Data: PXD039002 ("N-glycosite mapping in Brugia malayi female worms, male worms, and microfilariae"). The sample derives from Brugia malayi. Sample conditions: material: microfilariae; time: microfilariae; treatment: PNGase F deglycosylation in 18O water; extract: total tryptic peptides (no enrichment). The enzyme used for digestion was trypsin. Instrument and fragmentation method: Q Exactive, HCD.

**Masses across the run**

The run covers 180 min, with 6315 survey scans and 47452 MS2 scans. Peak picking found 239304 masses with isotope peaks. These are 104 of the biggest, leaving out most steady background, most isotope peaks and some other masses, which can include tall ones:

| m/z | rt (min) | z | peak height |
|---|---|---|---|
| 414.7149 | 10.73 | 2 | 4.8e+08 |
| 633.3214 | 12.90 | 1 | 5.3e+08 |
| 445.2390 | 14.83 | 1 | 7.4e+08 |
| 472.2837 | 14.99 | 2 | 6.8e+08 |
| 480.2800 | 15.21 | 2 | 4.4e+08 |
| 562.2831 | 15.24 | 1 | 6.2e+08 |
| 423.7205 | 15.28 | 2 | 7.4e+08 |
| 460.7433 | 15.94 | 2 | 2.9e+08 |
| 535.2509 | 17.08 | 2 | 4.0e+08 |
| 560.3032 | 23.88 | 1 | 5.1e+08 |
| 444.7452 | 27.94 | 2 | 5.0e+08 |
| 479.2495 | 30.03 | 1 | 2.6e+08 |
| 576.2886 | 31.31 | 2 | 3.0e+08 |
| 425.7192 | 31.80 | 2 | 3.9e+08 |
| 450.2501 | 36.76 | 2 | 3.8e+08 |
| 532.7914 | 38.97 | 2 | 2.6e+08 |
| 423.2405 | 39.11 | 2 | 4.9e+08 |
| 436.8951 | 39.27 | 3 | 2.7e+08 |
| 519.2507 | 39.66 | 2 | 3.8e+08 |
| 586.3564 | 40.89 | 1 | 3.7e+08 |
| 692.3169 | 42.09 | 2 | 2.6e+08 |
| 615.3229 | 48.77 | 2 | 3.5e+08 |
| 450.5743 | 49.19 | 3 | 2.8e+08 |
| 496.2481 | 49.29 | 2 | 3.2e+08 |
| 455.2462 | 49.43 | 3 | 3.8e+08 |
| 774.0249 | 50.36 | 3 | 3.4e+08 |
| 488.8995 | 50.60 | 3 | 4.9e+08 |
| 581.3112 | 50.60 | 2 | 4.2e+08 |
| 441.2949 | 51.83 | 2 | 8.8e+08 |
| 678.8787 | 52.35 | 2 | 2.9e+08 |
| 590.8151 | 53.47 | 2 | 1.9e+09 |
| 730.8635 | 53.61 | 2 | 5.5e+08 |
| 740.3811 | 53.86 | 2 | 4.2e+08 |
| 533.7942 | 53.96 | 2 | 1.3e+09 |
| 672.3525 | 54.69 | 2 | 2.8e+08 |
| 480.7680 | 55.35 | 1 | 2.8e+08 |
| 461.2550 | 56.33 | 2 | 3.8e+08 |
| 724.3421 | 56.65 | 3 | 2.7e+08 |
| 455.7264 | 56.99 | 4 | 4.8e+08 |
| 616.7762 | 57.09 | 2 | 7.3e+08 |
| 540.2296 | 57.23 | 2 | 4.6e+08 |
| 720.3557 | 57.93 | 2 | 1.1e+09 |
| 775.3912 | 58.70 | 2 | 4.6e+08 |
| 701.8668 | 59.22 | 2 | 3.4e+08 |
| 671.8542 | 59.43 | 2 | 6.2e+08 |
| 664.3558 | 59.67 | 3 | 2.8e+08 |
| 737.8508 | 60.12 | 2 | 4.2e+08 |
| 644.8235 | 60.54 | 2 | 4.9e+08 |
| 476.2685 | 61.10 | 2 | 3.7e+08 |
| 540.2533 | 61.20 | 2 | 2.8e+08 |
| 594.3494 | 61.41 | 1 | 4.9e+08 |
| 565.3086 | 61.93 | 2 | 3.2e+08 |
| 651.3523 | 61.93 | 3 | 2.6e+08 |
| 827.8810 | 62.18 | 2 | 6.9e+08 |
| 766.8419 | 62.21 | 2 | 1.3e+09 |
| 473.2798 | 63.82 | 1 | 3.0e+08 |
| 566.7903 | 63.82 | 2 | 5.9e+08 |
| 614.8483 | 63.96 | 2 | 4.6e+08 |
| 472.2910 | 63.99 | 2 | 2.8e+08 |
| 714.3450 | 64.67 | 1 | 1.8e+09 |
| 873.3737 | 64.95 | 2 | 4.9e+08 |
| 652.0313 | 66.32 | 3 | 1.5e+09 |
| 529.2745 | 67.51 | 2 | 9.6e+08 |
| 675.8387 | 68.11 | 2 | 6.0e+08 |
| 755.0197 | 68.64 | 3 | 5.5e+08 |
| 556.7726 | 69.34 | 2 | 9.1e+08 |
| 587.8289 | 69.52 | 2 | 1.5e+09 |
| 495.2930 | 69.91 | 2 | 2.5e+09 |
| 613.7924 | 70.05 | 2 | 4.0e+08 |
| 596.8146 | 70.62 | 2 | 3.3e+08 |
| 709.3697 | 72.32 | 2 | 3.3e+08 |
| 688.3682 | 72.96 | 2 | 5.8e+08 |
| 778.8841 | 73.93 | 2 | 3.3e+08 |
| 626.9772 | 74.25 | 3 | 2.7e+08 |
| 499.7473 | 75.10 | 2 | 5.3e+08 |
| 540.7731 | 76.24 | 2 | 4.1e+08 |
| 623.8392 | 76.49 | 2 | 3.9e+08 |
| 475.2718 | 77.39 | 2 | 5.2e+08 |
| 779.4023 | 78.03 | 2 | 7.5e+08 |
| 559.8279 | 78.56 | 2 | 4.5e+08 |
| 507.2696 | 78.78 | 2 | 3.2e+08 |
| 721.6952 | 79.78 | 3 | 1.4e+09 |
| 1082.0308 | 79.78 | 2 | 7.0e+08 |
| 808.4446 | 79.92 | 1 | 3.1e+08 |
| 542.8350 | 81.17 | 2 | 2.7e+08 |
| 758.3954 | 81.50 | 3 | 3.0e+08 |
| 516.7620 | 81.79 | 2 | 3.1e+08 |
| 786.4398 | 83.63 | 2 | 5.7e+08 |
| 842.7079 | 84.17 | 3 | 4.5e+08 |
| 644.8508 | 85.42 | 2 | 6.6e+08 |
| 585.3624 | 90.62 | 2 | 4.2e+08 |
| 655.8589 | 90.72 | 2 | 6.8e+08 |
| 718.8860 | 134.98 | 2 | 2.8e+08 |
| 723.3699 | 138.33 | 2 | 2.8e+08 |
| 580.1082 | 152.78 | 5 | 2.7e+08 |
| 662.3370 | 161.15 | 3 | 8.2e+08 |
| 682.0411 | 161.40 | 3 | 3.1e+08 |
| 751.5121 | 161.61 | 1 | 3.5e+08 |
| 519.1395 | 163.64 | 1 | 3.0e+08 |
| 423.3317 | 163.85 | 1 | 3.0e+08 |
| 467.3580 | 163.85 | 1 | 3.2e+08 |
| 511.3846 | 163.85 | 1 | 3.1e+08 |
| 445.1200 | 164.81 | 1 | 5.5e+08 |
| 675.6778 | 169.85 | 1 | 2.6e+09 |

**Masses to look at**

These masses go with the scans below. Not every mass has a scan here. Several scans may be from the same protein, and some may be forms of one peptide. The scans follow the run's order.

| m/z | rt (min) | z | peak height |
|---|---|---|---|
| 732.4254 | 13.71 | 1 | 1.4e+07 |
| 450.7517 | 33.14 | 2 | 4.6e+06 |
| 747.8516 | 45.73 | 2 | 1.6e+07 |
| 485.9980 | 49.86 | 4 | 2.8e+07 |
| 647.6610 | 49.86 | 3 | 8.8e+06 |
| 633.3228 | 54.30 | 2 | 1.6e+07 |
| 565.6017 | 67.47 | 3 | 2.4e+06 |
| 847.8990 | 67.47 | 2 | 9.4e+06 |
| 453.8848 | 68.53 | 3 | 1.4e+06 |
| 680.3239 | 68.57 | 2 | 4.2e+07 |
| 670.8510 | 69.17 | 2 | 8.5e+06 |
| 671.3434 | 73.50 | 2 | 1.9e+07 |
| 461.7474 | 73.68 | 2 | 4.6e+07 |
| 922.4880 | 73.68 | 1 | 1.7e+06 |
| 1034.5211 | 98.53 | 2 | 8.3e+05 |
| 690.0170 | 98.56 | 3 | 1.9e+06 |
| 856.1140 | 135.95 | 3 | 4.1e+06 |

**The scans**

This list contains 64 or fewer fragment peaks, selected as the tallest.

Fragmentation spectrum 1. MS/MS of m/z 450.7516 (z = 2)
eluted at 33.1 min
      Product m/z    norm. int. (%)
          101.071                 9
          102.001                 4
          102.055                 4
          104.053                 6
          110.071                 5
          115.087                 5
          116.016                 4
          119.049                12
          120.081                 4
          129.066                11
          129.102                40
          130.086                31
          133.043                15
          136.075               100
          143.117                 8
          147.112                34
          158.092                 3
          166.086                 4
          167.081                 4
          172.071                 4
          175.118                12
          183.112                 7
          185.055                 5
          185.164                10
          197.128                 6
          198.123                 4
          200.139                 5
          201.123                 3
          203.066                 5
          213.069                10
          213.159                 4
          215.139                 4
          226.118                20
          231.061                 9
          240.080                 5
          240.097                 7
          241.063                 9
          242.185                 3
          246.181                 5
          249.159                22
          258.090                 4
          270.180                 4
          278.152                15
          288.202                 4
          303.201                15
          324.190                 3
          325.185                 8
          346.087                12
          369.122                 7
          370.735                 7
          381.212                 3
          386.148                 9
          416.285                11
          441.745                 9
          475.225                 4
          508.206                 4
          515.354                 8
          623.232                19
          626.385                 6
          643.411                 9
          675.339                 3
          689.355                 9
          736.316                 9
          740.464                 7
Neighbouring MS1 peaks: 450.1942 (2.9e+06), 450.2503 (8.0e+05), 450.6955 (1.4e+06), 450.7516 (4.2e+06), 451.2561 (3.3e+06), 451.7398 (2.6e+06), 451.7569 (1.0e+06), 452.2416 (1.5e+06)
Interpretation: C[Carbamidomethyl]PQVIGVK [firm]
Fragment matches:
y1 147.112
y2 246.181
y3 303.201
y4 416.285
y5 515.354
y6 643.411
y7 740.464
y7++ 370.735
b2 258.090
b3 386.148
y1-H2O 129.102
y1-NH3 130.086
y6-NH3 626.385
b2-H2O 240.080
b3-NH3 369.122
a1 133.043
p-H2O++ 441.745
int. VIG 270.180
int. PQV 325.185
Q immonium 101.071

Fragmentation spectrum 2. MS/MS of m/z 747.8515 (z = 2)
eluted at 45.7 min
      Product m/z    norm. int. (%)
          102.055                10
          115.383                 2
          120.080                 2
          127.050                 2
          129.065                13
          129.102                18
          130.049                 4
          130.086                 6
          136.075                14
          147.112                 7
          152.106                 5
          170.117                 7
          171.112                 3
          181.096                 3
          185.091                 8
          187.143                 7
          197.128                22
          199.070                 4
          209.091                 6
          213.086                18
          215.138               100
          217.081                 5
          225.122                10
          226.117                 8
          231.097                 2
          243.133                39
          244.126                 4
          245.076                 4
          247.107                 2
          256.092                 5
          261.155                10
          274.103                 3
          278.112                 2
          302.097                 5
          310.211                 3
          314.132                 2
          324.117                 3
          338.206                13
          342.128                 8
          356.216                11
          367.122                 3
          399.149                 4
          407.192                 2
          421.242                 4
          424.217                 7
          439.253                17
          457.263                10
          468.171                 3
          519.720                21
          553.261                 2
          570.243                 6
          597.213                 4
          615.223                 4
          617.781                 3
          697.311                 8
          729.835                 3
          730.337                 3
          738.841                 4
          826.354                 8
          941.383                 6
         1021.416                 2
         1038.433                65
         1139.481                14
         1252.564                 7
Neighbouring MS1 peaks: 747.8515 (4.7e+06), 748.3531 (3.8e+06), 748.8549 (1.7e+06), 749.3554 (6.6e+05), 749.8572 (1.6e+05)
Interpretation: EILTPDEGSEYNK [firm]
Fragment matches:
y1 147.112
y2 261.155
y3 424.217
y4 553.261
y6 697.311
y7 826.354
y8 941.383
y9 1038.433
y9++ 519.720
y10 1139.481
y10++ 570.243
y11 1252.564
b2 243.133
b3 356.216
b4 457.263
y1-H2O 129.102
y1-NH3 130.086
y2-NH3 244.126
y3-NH3 407.192
y9-NH3 1021.416
y11-H2O++ 617.781
b2-H2O 225.122
b3-H2O 338.206
b4-H2O 439.253
a1 102.055
a2 215.138
p-H2O++ 738.841
int. PD-CO 185.091
int. SE-H2O 199.070
int. PD 213.086
int. SE 217.081
int. DE 245.076
int. EGS-H2O 256.092
int. EGS 274.103
int. YN 278.112
int. DEG 302.097
int. TPD 314.132
int. PDE-H2O 324.117
int. PDE 342.128
int. PDEG 399.149
int. PDEGSE 615.223
Y immonium 136.075

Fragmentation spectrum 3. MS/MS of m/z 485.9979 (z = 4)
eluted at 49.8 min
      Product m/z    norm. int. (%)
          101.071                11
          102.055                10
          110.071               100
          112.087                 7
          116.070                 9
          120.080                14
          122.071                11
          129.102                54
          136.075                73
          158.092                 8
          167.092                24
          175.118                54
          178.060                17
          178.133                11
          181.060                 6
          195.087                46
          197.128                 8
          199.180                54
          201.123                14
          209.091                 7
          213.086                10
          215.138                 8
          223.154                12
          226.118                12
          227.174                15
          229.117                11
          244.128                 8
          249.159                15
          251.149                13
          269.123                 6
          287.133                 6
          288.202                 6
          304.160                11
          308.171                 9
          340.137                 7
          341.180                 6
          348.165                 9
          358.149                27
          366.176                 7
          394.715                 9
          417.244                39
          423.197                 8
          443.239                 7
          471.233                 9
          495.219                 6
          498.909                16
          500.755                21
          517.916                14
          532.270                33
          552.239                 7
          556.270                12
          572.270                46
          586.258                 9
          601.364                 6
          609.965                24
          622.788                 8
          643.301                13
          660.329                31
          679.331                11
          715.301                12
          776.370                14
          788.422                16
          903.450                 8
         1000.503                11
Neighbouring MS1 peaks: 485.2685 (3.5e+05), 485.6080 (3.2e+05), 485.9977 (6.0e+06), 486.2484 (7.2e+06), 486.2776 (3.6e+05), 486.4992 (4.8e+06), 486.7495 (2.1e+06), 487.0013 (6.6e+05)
Interpretation: ILYGHLDEPDKQDIER [firm]
Fragment matches:
y1 175.118
y2 304.160
y3 417.244
y4 532.270
y5 660.329
y6 788.422
y6++ 394.715
y7 903.450
y8 1000.503
y8++ 500.755
y10++ 622.788
y11++ 679.331
y12+++ 498.909
y13++ 776.370
y13+++ 517.916
y14+++ 572.270
y15+++ 609.965
b2 227.174
b8++ 471.233
y1-NH3 158.092
y2-NH3 287.133
y5-NH3 643.301
y9-H2O++ 556.270
a2 199.180
int. GH-CO 167.092
int. GH 195.087
int. LD-CO 201.123
int. PD 213.086
int. HL-CO 223.154
int. LD 229.117
int. DK 244.128
int. HL 251.149
int. GHL 308.171
int. PDK 341.180
int. YGH 358.149
int. HLD 366.176
int. GHLD 423.197
int. HLDE 495.219
Q immonium 101.071
E immonium 102.055
H immonium 110.071
R-NH3 immonium 112.087
Y immonium 136.075

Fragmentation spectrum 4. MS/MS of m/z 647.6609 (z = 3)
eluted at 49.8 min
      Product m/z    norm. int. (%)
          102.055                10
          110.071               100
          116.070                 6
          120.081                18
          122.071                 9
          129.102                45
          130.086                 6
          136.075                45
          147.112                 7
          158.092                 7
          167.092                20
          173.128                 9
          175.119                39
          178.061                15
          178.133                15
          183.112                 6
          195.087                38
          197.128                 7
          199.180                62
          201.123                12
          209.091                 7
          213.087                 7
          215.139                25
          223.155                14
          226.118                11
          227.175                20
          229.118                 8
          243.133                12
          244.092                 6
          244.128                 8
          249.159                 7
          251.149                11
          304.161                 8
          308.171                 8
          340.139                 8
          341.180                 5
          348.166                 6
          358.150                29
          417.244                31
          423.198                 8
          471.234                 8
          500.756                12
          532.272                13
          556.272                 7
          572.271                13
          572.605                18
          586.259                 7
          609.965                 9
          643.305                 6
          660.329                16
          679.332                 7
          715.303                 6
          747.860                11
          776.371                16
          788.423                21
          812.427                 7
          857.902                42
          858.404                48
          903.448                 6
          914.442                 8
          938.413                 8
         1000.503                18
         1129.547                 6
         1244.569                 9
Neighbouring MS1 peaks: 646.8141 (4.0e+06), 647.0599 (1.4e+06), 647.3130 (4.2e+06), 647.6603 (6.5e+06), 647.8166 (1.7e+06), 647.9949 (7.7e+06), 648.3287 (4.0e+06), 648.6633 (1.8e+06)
The same neutral mass as scan 3, at another charge and at about the same time. The peaks in common include scan 3's y6, y7, y8, y8++, y11++, y13++, y14+++ and y15+++.
Interpretation: ILYGHLDEPDKQDIER [firm]
Fragment matches:
y1 175.119
y2 304.161
y3 417.244
y4 532.272
y5 660.329
y6 788.423
y7 903.448
y8 1000.503
y8++ 500.756
y9 1129.547
y10 1244.569
y11++ 679.332
y12++ 747.860
y13++ 776.371
y14++ 857.902
y14+++ 572.271
y15++ 914.442
y15+++ 609.965
b2 227.175
b7 812.427
b8++ 471.234
y1-NH3 158.092
y5-NH3 643.305
y9-H2O++ 556.272
a2 199.180
int. GH-CO 167.092
int. GH 195.087
int. LD-CO 201.123
int. PD 213.087
int. IE-CO 215.139
int. HL-CO 223.155
int. LD 229.118
int. IE 243.133
int. QD 244.092
int. DK 244.128
int. HL 251.149
int. GHL 308.171
int. PDK 341.180
int. YGH 358.150
int. GHLD 423.198
E immonium 102.055
H immonium 110.071
Y immonium 136.075
y14+++ iso1 572.605
y14++ iso1 858.404

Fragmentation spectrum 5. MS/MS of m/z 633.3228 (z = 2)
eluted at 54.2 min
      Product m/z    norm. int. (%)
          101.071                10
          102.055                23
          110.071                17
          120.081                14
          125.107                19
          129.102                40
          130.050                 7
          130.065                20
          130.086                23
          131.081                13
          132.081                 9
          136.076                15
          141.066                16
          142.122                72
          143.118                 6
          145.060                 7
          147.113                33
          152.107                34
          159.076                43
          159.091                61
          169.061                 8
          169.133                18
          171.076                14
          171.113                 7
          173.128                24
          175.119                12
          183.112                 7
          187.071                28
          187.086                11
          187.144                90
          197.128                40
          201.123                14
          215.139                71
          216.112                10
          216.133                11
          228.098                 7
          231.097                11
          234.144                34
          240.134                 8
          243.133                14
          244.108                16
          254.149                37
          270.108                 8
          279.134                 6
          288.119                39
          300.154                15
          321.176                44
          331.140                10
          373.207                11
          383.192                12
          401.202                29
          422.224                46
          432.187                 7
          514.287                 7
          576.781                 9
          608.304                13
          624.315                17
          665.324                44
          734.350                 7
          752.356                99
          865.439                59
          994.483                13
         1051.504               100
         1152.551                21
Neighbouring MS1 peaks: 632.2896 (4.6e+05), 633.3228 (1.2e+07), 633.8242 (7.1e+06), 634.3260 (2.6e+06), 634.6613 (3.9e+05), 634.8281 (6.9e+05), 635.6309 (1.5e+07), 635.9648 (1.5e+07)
Interpretation: LTGELSGWTSSK [firm]
Fragment matches:
y1 147.113
y2 234.144
y3 321.176
y4 422.224
y5 608.304
y6 665.324
y7 752.356
y8 865.439
y9 994.483
y10 1051.504
y11 1152.551
y11++ 576.781
b2 215.139
b4 401.202
b5 514.287
y1-H2O 129.102
y1-NH3 130.086
y2-H2O 216.133
y7-H2O 734.350
b2-H2O 197.128
b3-H2O 254.149
b4-H2O 383.192
a2 187.144
a4 373.207
p-H2O++ 624.315
int. TG-CO 131.081
int. TG-H2O 141.066
int. SG 145.060
int. TG 159.076
int. GE-H2O 169.061
int. LS-CO 173.128
int. LS-H2O 183.112
int. GE 187.071
int. LS 201.123
int. GW-CO 216.112
int. EL 243.133
int. GW 244.108
int. TGE-H2O 270.108
int. TGE 288.119
int. GEL 300.154
int. SGW 331.140
int. SGWT 432.187
E immonium 102.055
W immonium 159.091

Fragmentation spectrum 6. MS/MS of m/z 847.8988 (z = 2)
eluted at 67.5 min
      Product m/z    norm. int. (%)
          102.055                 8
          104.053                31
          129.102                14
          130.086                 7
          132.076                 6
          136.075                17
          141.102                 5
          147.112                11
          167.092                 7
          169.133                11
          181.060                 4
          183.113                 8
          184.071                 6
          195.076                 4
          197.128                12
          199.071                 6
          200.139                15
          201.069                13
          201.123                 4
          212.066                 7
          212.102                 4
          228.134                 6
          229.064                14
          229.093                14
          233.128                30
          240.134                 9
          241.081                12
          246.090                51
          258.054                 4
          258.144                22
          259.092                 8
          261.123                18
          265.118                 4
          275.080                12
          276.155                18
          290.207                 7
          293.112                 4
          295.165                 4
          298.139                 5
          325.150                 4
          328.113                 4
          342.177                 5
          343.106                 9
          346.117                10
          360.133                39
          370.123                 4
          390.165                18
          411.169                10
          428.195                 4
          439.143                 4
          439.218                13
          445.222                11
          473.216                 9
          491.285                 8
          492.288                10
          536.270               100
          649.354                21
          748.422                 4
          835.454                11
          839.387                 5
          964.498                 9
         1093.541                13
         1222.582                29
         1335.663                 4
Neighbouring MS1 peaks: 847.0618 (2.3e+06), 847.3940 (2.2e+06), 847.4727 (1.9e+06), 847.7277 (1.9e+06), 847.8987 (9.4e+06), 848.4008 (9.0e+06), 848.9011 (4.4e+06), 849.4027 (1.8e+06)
Interpretation: MNNIEEESVLPYEK [firm]
Fragment matches:
y1 147.112
y2 276.155
y3 439.218
y4 536.270
y5 649.354
y6 748.422
y7 835.454
y8 964.498
y9 1093.541
y10 1222.582
y11 1335.663
b2 246.090
b3 360.133
b4 473.216
y1-H2O 129.102
y1-NH3 130.086
y2-H2O 258.144
b2-NH3 229.064
b3-NH3 343.106
a4 445.222
p-NH3++ 839.387
int. NI-CO 200.139
int. NI 228.134
int. NN 229.093
int. PY-CO 233.128
int. EE-H2O 241.081
int. EE 259.092
int. PY 261.123
int. YE-CO 265.118
int. YE 293.112
int. NNI 342.177
int. PYE 390.165
E immonium 102.055
M immonium 104.053
Y immonium 136.075

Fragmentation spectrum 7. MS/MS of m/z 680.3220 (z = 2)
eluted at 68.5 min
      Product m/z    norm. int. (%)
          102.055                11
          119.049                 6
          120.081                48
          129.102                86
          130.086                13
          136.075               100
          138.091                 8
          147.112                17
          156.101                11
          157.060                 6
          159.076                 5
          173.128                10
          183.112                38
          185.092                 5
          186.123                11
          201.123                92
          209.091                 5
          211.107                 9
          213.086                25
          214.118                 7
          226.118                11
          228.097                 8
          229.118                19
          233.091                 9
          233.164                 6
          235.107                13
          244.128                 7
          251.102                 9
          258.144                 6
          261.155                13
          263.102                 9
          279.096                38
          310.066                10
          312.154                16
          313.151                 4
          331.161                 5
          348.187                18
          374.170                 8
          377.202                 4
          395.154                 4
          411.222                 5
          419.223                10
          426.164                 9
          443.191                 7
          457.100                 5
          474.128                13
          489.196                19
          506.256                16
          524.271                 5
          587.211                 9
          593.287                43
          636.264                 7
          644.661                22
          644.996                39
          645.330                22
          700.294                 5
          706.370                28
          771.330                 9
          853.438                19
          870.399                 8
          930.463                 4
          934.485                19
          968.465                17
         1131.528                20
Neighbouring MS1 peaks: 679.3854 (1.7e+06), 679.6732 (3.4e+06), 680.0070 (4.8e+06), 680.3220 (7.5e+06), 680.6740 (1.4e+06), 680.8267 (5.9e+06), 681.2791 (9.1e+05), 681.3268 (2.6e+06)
Interpretation: EVYDFLSSASNK [firm]
Fragment matches:
y1 147.112
y2 261.155
y3 348.187
y4 419.223
y5 506.256
y6 593.287
y7 706.370
y8 853.438
y9 968.465
y10 1131.528
b2 229.118
y1-H2O 129.102
y1-NH3 130.086
y2-NH3 244.128
y3-NH3 331.161
b2-H2O 211.107
b3-H2O 374.170
b4-H2O 489.196
b5-H2O 636.264
a1 102.055
a2 201.123
int. SA 159.076
int. DF-CO 235.107
int. YD-CO 251.102
int. DF 263.102
int. YD 279.096
int. YDF 426.164
F immonium 120.081
Y immonium 136.075

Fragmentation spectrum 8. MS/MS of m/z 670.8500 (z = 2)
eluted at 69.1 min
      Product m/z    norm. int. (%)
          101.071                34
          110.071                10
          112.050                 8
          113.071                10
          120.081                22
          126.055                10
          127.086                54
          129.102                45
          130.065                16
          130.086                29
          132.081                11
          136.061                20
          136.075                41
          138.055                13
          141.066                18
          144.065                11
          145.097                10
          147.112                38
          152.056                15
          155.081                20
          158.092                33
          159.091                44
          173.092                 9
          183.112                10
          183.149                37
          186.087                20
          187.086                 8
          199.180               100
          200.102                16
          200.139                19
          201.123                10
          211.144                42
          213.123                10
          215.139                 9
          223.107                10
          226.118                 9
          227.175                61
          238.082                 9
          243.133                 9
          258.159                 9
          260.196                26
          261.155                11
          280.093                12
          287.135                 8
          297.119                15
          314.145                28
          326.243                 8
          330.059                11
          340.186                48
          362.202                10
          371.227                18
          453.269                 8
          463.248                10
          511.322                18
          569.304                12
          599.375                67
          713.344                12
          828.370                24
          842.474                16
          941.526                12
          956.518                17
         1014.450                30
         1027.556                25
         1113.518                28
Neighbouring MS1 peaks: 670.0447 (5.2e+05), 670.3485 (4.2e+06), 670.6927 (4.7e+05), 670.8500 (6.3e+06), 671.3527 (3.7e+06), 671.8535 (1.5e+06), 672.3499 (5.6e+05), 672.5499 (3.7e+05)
Interpretation: NAQANGWPLEIK [firm]
Fragment matches:
y1 147.112
y2 260.196
y5 599.375
y7 842.474
y8 956.518
y9 1027.556
b2 186.087
b3 314.145
y1-H2O 129.102
y1-NH3 130.086
y3-H2O 371.227
y10-H2O++ 569.304
b3-NH3 297.119
a2 158.092
int. PLE 340.186
int. PLEI 453.269
Q immonium 101.071
W immonium 159.091

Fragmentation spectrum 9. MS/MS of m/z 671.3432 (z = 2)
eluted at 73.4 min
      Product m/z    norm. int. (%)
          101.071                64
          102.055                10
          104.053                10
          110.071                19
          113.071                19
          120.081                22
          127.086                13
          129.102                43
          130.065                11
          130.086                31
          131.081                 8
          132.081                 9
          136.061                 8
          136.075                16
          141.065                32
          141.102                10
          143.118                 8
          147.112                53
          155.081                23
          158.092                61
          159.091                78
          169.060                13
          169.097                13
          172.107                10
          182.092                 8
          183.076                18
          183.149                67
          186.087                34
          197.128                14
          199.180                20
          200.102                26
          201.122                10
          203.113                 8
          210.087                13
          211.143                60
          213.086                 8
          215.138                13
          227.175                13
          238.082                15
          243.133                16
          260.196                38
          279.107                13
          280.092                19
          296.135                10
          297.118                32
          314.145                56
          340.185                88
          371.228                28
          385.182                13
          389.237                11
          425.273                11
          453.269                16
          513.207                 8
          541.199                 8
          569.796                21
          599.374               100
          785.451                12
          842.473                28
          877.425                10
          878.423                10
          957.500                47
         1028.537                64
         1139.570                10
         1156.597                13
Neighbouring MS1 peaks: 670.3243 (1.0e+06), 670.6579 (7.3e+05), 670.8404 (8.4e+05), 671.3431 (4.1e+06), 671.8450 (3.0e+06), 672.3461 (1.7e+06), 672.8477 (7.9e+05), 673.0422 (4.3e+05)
Against scan 8, the neutral mass is about 0.99 Da heavier. Recurring here: that scan's b2, b3, y1, y2, y5 and y7. Moved by the same mass: that scan's y8 to 957.500, y9 to 1028.537.
Interpretation: NAQAN[Deamidated]GWPLEIK [firm]
Fragment matches:
y1 147.112
y2 260.196
y3 389.237
y5 599.374
y6 785.451
y7 842.473
y8 957.500
y9 1028.537
y10 1156.597
b2 186.087
b3 314.145
b4 385.182
y1-H2O 129.102
y1-NH3 130.086
y3-H2O 371.228
y10-NH3 1139.570
y10-H2O++ 569.796
b2-NH3 169.060
b3-H2O 296.135
b3-NH3 297.118
a2 158.092
int. AQ-CO 172.107
int. PL-CO 183.149
int. AQ 200.102
int. PL 211.143
int. LE-CO 215.138
int. LE 243.133
int. PLE 340.185
int. PLEI 453.269
Q immonium 101.071
E immonium 102.055
W immonium 159.091

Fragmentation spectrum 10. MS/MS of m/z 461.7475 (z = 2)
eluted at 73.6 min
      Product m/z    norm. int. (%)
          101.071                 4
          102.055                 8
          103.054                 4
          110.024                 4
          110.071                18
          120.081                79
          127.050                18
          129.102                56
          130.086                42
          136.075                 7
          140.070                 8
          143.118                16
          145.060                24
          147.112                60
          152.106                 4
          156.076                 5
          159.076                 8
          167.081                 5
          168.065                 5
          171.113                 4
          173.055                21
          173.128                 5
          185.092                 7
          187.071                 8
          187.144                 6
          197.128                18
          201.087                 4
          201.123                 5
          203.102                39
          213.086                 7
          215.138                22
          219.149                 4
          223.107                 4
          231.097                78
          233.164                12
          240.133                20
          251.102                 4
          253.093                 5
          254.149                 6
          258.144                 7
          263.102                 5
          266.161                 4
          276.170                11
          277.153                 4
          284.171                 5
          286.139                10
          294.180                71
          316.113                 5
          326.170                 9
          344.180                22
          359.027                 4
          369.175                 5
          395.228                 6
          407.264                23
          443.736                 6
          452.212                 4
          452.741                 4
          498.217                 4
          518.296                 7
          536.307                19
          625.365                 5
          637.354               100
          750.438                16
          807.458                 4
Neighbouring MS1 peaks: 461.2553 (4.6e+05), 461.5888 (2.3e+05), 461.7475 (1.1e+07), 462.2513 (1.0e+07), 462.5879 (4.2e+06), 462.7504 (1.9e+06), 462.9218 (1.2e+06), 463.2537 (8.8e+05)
Interpretation: DGLTEIFK [firm]
Fragment matches:
y1 147.112
y2 294.180
y3 407.264
y4 536.307
y5 637.354
y6 750.438
y7 807.458
b2 173.055
b3 286.139
y1-H2O 129.102
y1-NH3 130.086
y2-H2O 276.170
y2-NH3 277.153
y4-H2O 518.296
y7-H2O++ 395.228
b4-H2O 369.175
b5-H2O 498.217
a2 145.060
a3 258.144
p-H2O++ 452.741
int. GL-CO 143.118
int. GL 171.113
int. LT-CO 187.144
int. LT-H2O 197.128
int. TE-CO 203.102
int. TE-H2O 213.086
int. LT 215.138
int. TE 231.097
int. LTE-H2O 326.170
int. LTE 344.180
E immonium 102.055
F immonium 120.081

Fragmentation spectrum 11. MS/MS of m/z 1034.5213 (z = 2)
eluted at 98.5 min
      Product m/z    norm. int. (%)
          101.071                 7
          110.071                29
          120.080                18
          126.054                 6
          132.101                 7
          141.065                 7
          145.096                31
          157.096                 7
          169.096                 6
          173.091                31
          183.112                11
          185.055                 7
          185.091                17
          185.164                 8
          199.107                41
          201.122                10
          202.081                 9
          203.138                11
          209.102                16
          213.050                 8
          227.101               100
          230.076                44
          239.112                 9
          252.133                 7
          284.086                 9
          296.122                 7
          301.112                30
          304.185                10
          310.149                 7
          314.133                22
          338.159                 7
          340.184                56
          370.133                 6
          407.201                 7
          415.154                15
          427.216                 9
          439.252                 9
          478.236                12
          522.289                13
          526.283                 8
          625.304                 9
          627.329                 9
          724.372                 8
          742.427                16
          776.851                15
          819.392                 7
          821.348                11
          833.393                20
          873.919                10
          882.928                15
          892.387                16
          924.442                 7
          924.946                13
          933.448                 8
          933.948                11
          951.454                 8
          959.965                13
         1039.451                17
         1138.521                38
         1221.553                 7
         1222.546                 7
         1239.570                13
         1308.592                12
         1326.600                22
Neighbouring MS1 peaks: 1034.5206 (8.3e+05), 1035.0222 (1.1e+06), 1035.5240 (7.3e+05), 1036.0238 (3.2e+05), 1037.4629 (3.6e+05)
Interpretation: NDANPATHAFVTSPELVTAL [firm]
Fragment matches:
y1 132.101
y2 203.138
y3 304.185
y7 742.427
b2 230.076
b3 301.112
b4 415.154
b8 821.348
b9 892.387
b10 1039.451
b11 1138.521
b12 1239.570
b13 1326.600
b15++ 776.851
b16++ 833.393
b17++ 882.928
b18++ 933.448
b2-NH3 213.050
b3-NH3 284.086
b12-H2O 1221.553
b12-NH3 1222.546
b13-H2O 1308.592
b17-H2O++ 873.919
b18-H2O++ 924.442
b19-H2O++ 959.965
a2 202.081
int. AT-CO 145.096
int. SP-CO 157.096
int. PA 169.096
int. AT 173.091
int. VT-H2O 183.112
int. SP 185.091
int. PE-CO 199.107
int. VT 201.122
int. HA 209.102
int. PE 227.101
int. TH 239.112
int. SPE-H2O 296.122
int. ATH 310.149
int. SPE 314.133
int. PEL 340.184
int. PATH 407.201
int. SPEL 427.216
int. PELV 439.252
int. PATHA 478.236
int. PATHAF 625.304
H immonium 110.071
F immonium 120.080
b18-H2O++ iso1 924.946
b18++ iso1 933.948

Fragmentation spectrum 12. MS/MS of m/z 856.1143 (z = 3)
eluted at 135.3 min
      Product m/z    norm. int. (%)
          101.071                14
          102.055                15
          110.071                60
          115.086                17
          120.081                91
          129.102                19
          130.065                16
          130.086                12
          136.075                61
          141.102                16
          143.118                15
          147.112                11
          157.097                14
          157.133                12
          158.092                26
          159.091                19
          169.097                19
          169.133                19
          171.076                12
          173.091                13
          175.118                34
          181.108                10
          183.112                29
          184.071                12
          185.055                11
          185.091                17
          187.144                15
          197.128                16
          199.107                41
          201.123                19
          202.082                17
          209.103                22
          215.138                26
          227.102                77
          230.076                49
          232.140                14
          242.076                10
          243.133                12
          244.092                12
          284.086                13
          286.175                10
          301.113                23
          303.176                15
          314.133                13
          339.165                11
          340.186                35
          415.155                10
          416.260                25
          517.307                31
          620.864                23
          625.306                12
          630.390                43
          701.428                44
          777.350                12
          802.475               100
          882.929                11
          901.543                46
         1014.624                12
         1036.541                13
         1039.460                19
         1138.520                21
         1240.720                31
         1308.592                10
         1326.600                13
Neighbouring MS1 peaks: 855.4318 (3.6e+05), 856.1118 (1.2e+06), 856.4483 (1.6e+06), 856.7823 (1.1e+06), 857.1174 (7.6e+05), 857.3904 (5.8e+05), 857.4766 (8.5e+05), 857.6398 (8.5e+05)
Relative to scan 11, the neutral mass is about 498.29 Da heavier. Recurring here: scan 11's b2, b3, b4, b10, b11, b13 and b17++. Shifted by that mass: that scan's y1 to 630.390 (y6 here), y2 to 701.428 (y7 here), y3 to 802.475 (y8 here), y7 to 1240.720 (y12 here).
Interpretation: NDANPATHAFVTSPELVTALTLAGR [firm]
Fragment matches:
y1 175.118
y2 232.140
y3 303.176
y4 416.260
y5 517.307
y6 630.390
y7 701.428
y8 802.475
y9 901.543
y10 1014.624
y12 1240.720
y12++ 620.864
b2 230.076
b3 301.113
b4 415.155
b10 1039.460
b11 1138.520
b13 1326.600
b17++ 882.929
y1-NH3 158.092
b3-NH3 284.086
b13-H2O 1308.592
a2 202.082
int. PA-CO 141.102
int. SP-CO 157.097
int. PA 169.097
int. AT 173.091
int. HA-CO 181.108
int. VT-H2O 183.112
int. SP 185.091
int. LT-CO 187.144
int. LT-H2O 197.128
int. PE-CO 199.107
int. VT 201.123
int. HA 209.103
int. LT 215.138
int. PE 227.102
int. EL 243.133
int. TAL 286.175
int. SPE 314.133
int. PEL 340.186
int. PATHAF 625.306
E immonium 102.055
H immonium 110.071
F immonium 120.081

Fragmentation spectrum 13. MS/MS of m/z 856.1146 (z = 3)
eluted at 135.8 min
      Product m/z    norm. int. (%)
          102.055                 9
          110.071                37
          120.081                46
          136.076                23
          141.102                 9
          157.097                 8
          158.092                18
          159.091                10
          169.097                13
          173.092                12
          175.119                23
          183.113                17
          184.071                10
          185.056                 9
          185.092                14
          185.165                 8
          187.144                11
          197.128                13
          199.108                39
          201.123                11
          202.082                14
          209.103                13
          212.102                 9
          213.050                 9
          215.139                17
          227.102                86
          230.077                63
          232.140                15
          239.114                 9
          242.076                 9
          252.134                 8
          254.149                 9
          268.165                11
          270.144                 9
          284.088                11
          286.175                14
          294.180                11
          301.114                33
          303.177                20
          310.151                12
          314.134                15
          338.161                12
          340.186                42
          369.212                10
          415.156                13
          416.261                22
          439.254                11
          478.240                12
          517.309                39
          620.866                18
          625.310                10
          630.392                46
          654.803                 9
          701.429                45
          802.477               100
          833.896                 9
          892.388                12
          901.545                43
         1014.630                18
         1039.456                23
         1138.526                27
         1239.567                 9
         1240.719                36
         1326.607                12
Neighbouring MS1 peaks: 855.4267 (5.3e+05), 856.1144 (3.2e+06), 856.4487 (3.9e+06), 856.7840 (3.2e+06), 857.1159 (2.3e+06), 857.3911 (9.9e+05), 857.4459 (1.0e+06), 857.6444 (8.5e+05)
Same precursor as scan 12. The peaks in common include scan 12's y5, y6, y7, y8, y9, y10, y12 and y12++.
Interpretation: NDANPATHAFVTSPELVTALTLAGR [firm]
Fragment matches:
y1 175.119
y2 232.140
y3 303.177
y4 416.261
y5 517.309
y6 630.392
y7 701.429
y8 802.477
y9 901.545
y10 1014.630
y12 1240.719
y12++ 620.866
b2 230.077
b3 301.114
b4 415.156
b9 892.388
b10 1039.456
b11 1138.526
b12 1239.567
b13 1326.607
y1-NH3 158.092
b2-NH3 213.050
b3-NH3 284.088
b13-H2O++ 654.803
a2 202.082
int. PA-CO 141.102
int. SP-CO 157.097
int. PA 169.097
int. AT 173.092
int. VT-H2O 183.113
int. SP 185.092
int. LT-CO 187.144
int. LT-H2O 197.128
int. PE-CO 199.108
int. VT 201.123
int. HA 209.103
int. NP 212.102
int. LT 215.139
int. PE 227.102
int. TH 239.114
int. PAT-H2O 252.134
int. TAL-H2O 268.165
int. PAT 270.144
int. TAL 286.175
int. ATH 310.151
int. SPE 314.134
int. PEL 340.186
int. PELV 439.254
int. PATHA 478.240
int. PATHAF 625.310
E immonium 102.055
H immonium 110.071
F immonium 120.081

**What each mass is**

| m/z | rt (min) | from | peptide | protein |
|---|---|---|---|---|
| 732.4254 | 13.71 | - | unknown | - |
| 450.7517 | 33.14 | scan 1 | C[Carbamidomethyl]PQVIGVK | bma-aco-2.5 |
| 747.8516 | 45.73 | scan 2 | EILTPDEGSEYNK | bma-aco-2.5 |
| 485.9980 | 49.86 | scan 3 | ILYGHLDEPDKQDIER | bma-aco-2.5 |
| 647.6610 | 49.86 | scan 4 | ILYGHLDEPDKQDIER | bma-aco-2.5 |
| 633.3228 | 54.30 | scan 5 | LTGELSGWTSSK | bma-aco-2.5 |
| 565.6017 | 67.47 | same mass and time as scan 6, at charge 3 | MNNIEEESVLPYEK | bma-aco-2.5 |
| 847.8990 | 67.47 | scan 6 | MNNIEEESVLPYEK | bma-aco-2.5 |
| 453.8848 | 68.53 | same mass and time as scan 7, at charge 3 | EVYDFLSSASNK | bma-aco-2.5 |
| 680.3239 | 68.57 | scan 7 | EVYDFLSSASNK | bma-aco-2.5 |
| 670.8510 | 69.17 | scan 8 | NAQANGWPLEIK | bma-aco-2.5 |
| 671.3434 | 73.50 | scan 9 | NAQAN[Deamidated]GWPLEIK | bma-aco-2.5 |
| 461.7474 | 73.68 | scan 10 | DGLTEIFK | bma-aco-2.5 |
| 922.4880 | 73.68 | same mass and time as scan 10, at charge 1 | DGLTEIFK | bma-aco-2.5 |
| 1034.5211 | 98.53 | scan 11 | NDANPATHAFVTSPELVTAL | bma-aco-2.5 |
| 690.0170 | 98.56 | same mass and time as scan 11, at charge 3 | NDANPATHAFVTSPELVTAL | bma-aco-2.5 |
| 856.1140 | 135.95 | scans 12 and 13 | NDANPATHAFVTSPELVTALTLAGR | bma-aco-2.5 |

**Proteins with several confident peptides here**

- Scans 1, 2, 3, 4, 5, 6, 7, 8, 9, 10, 11, 12 and 13: 10 peptides of Aconitate hydratase, mitochondrial (bma-aco-2.5, A0A0J9Y9D6). These scans cover residues 33-46, 68-83, 148-159, 225-244, 323-335, 366-377, 429-436 and 476-500 of its 774 residues.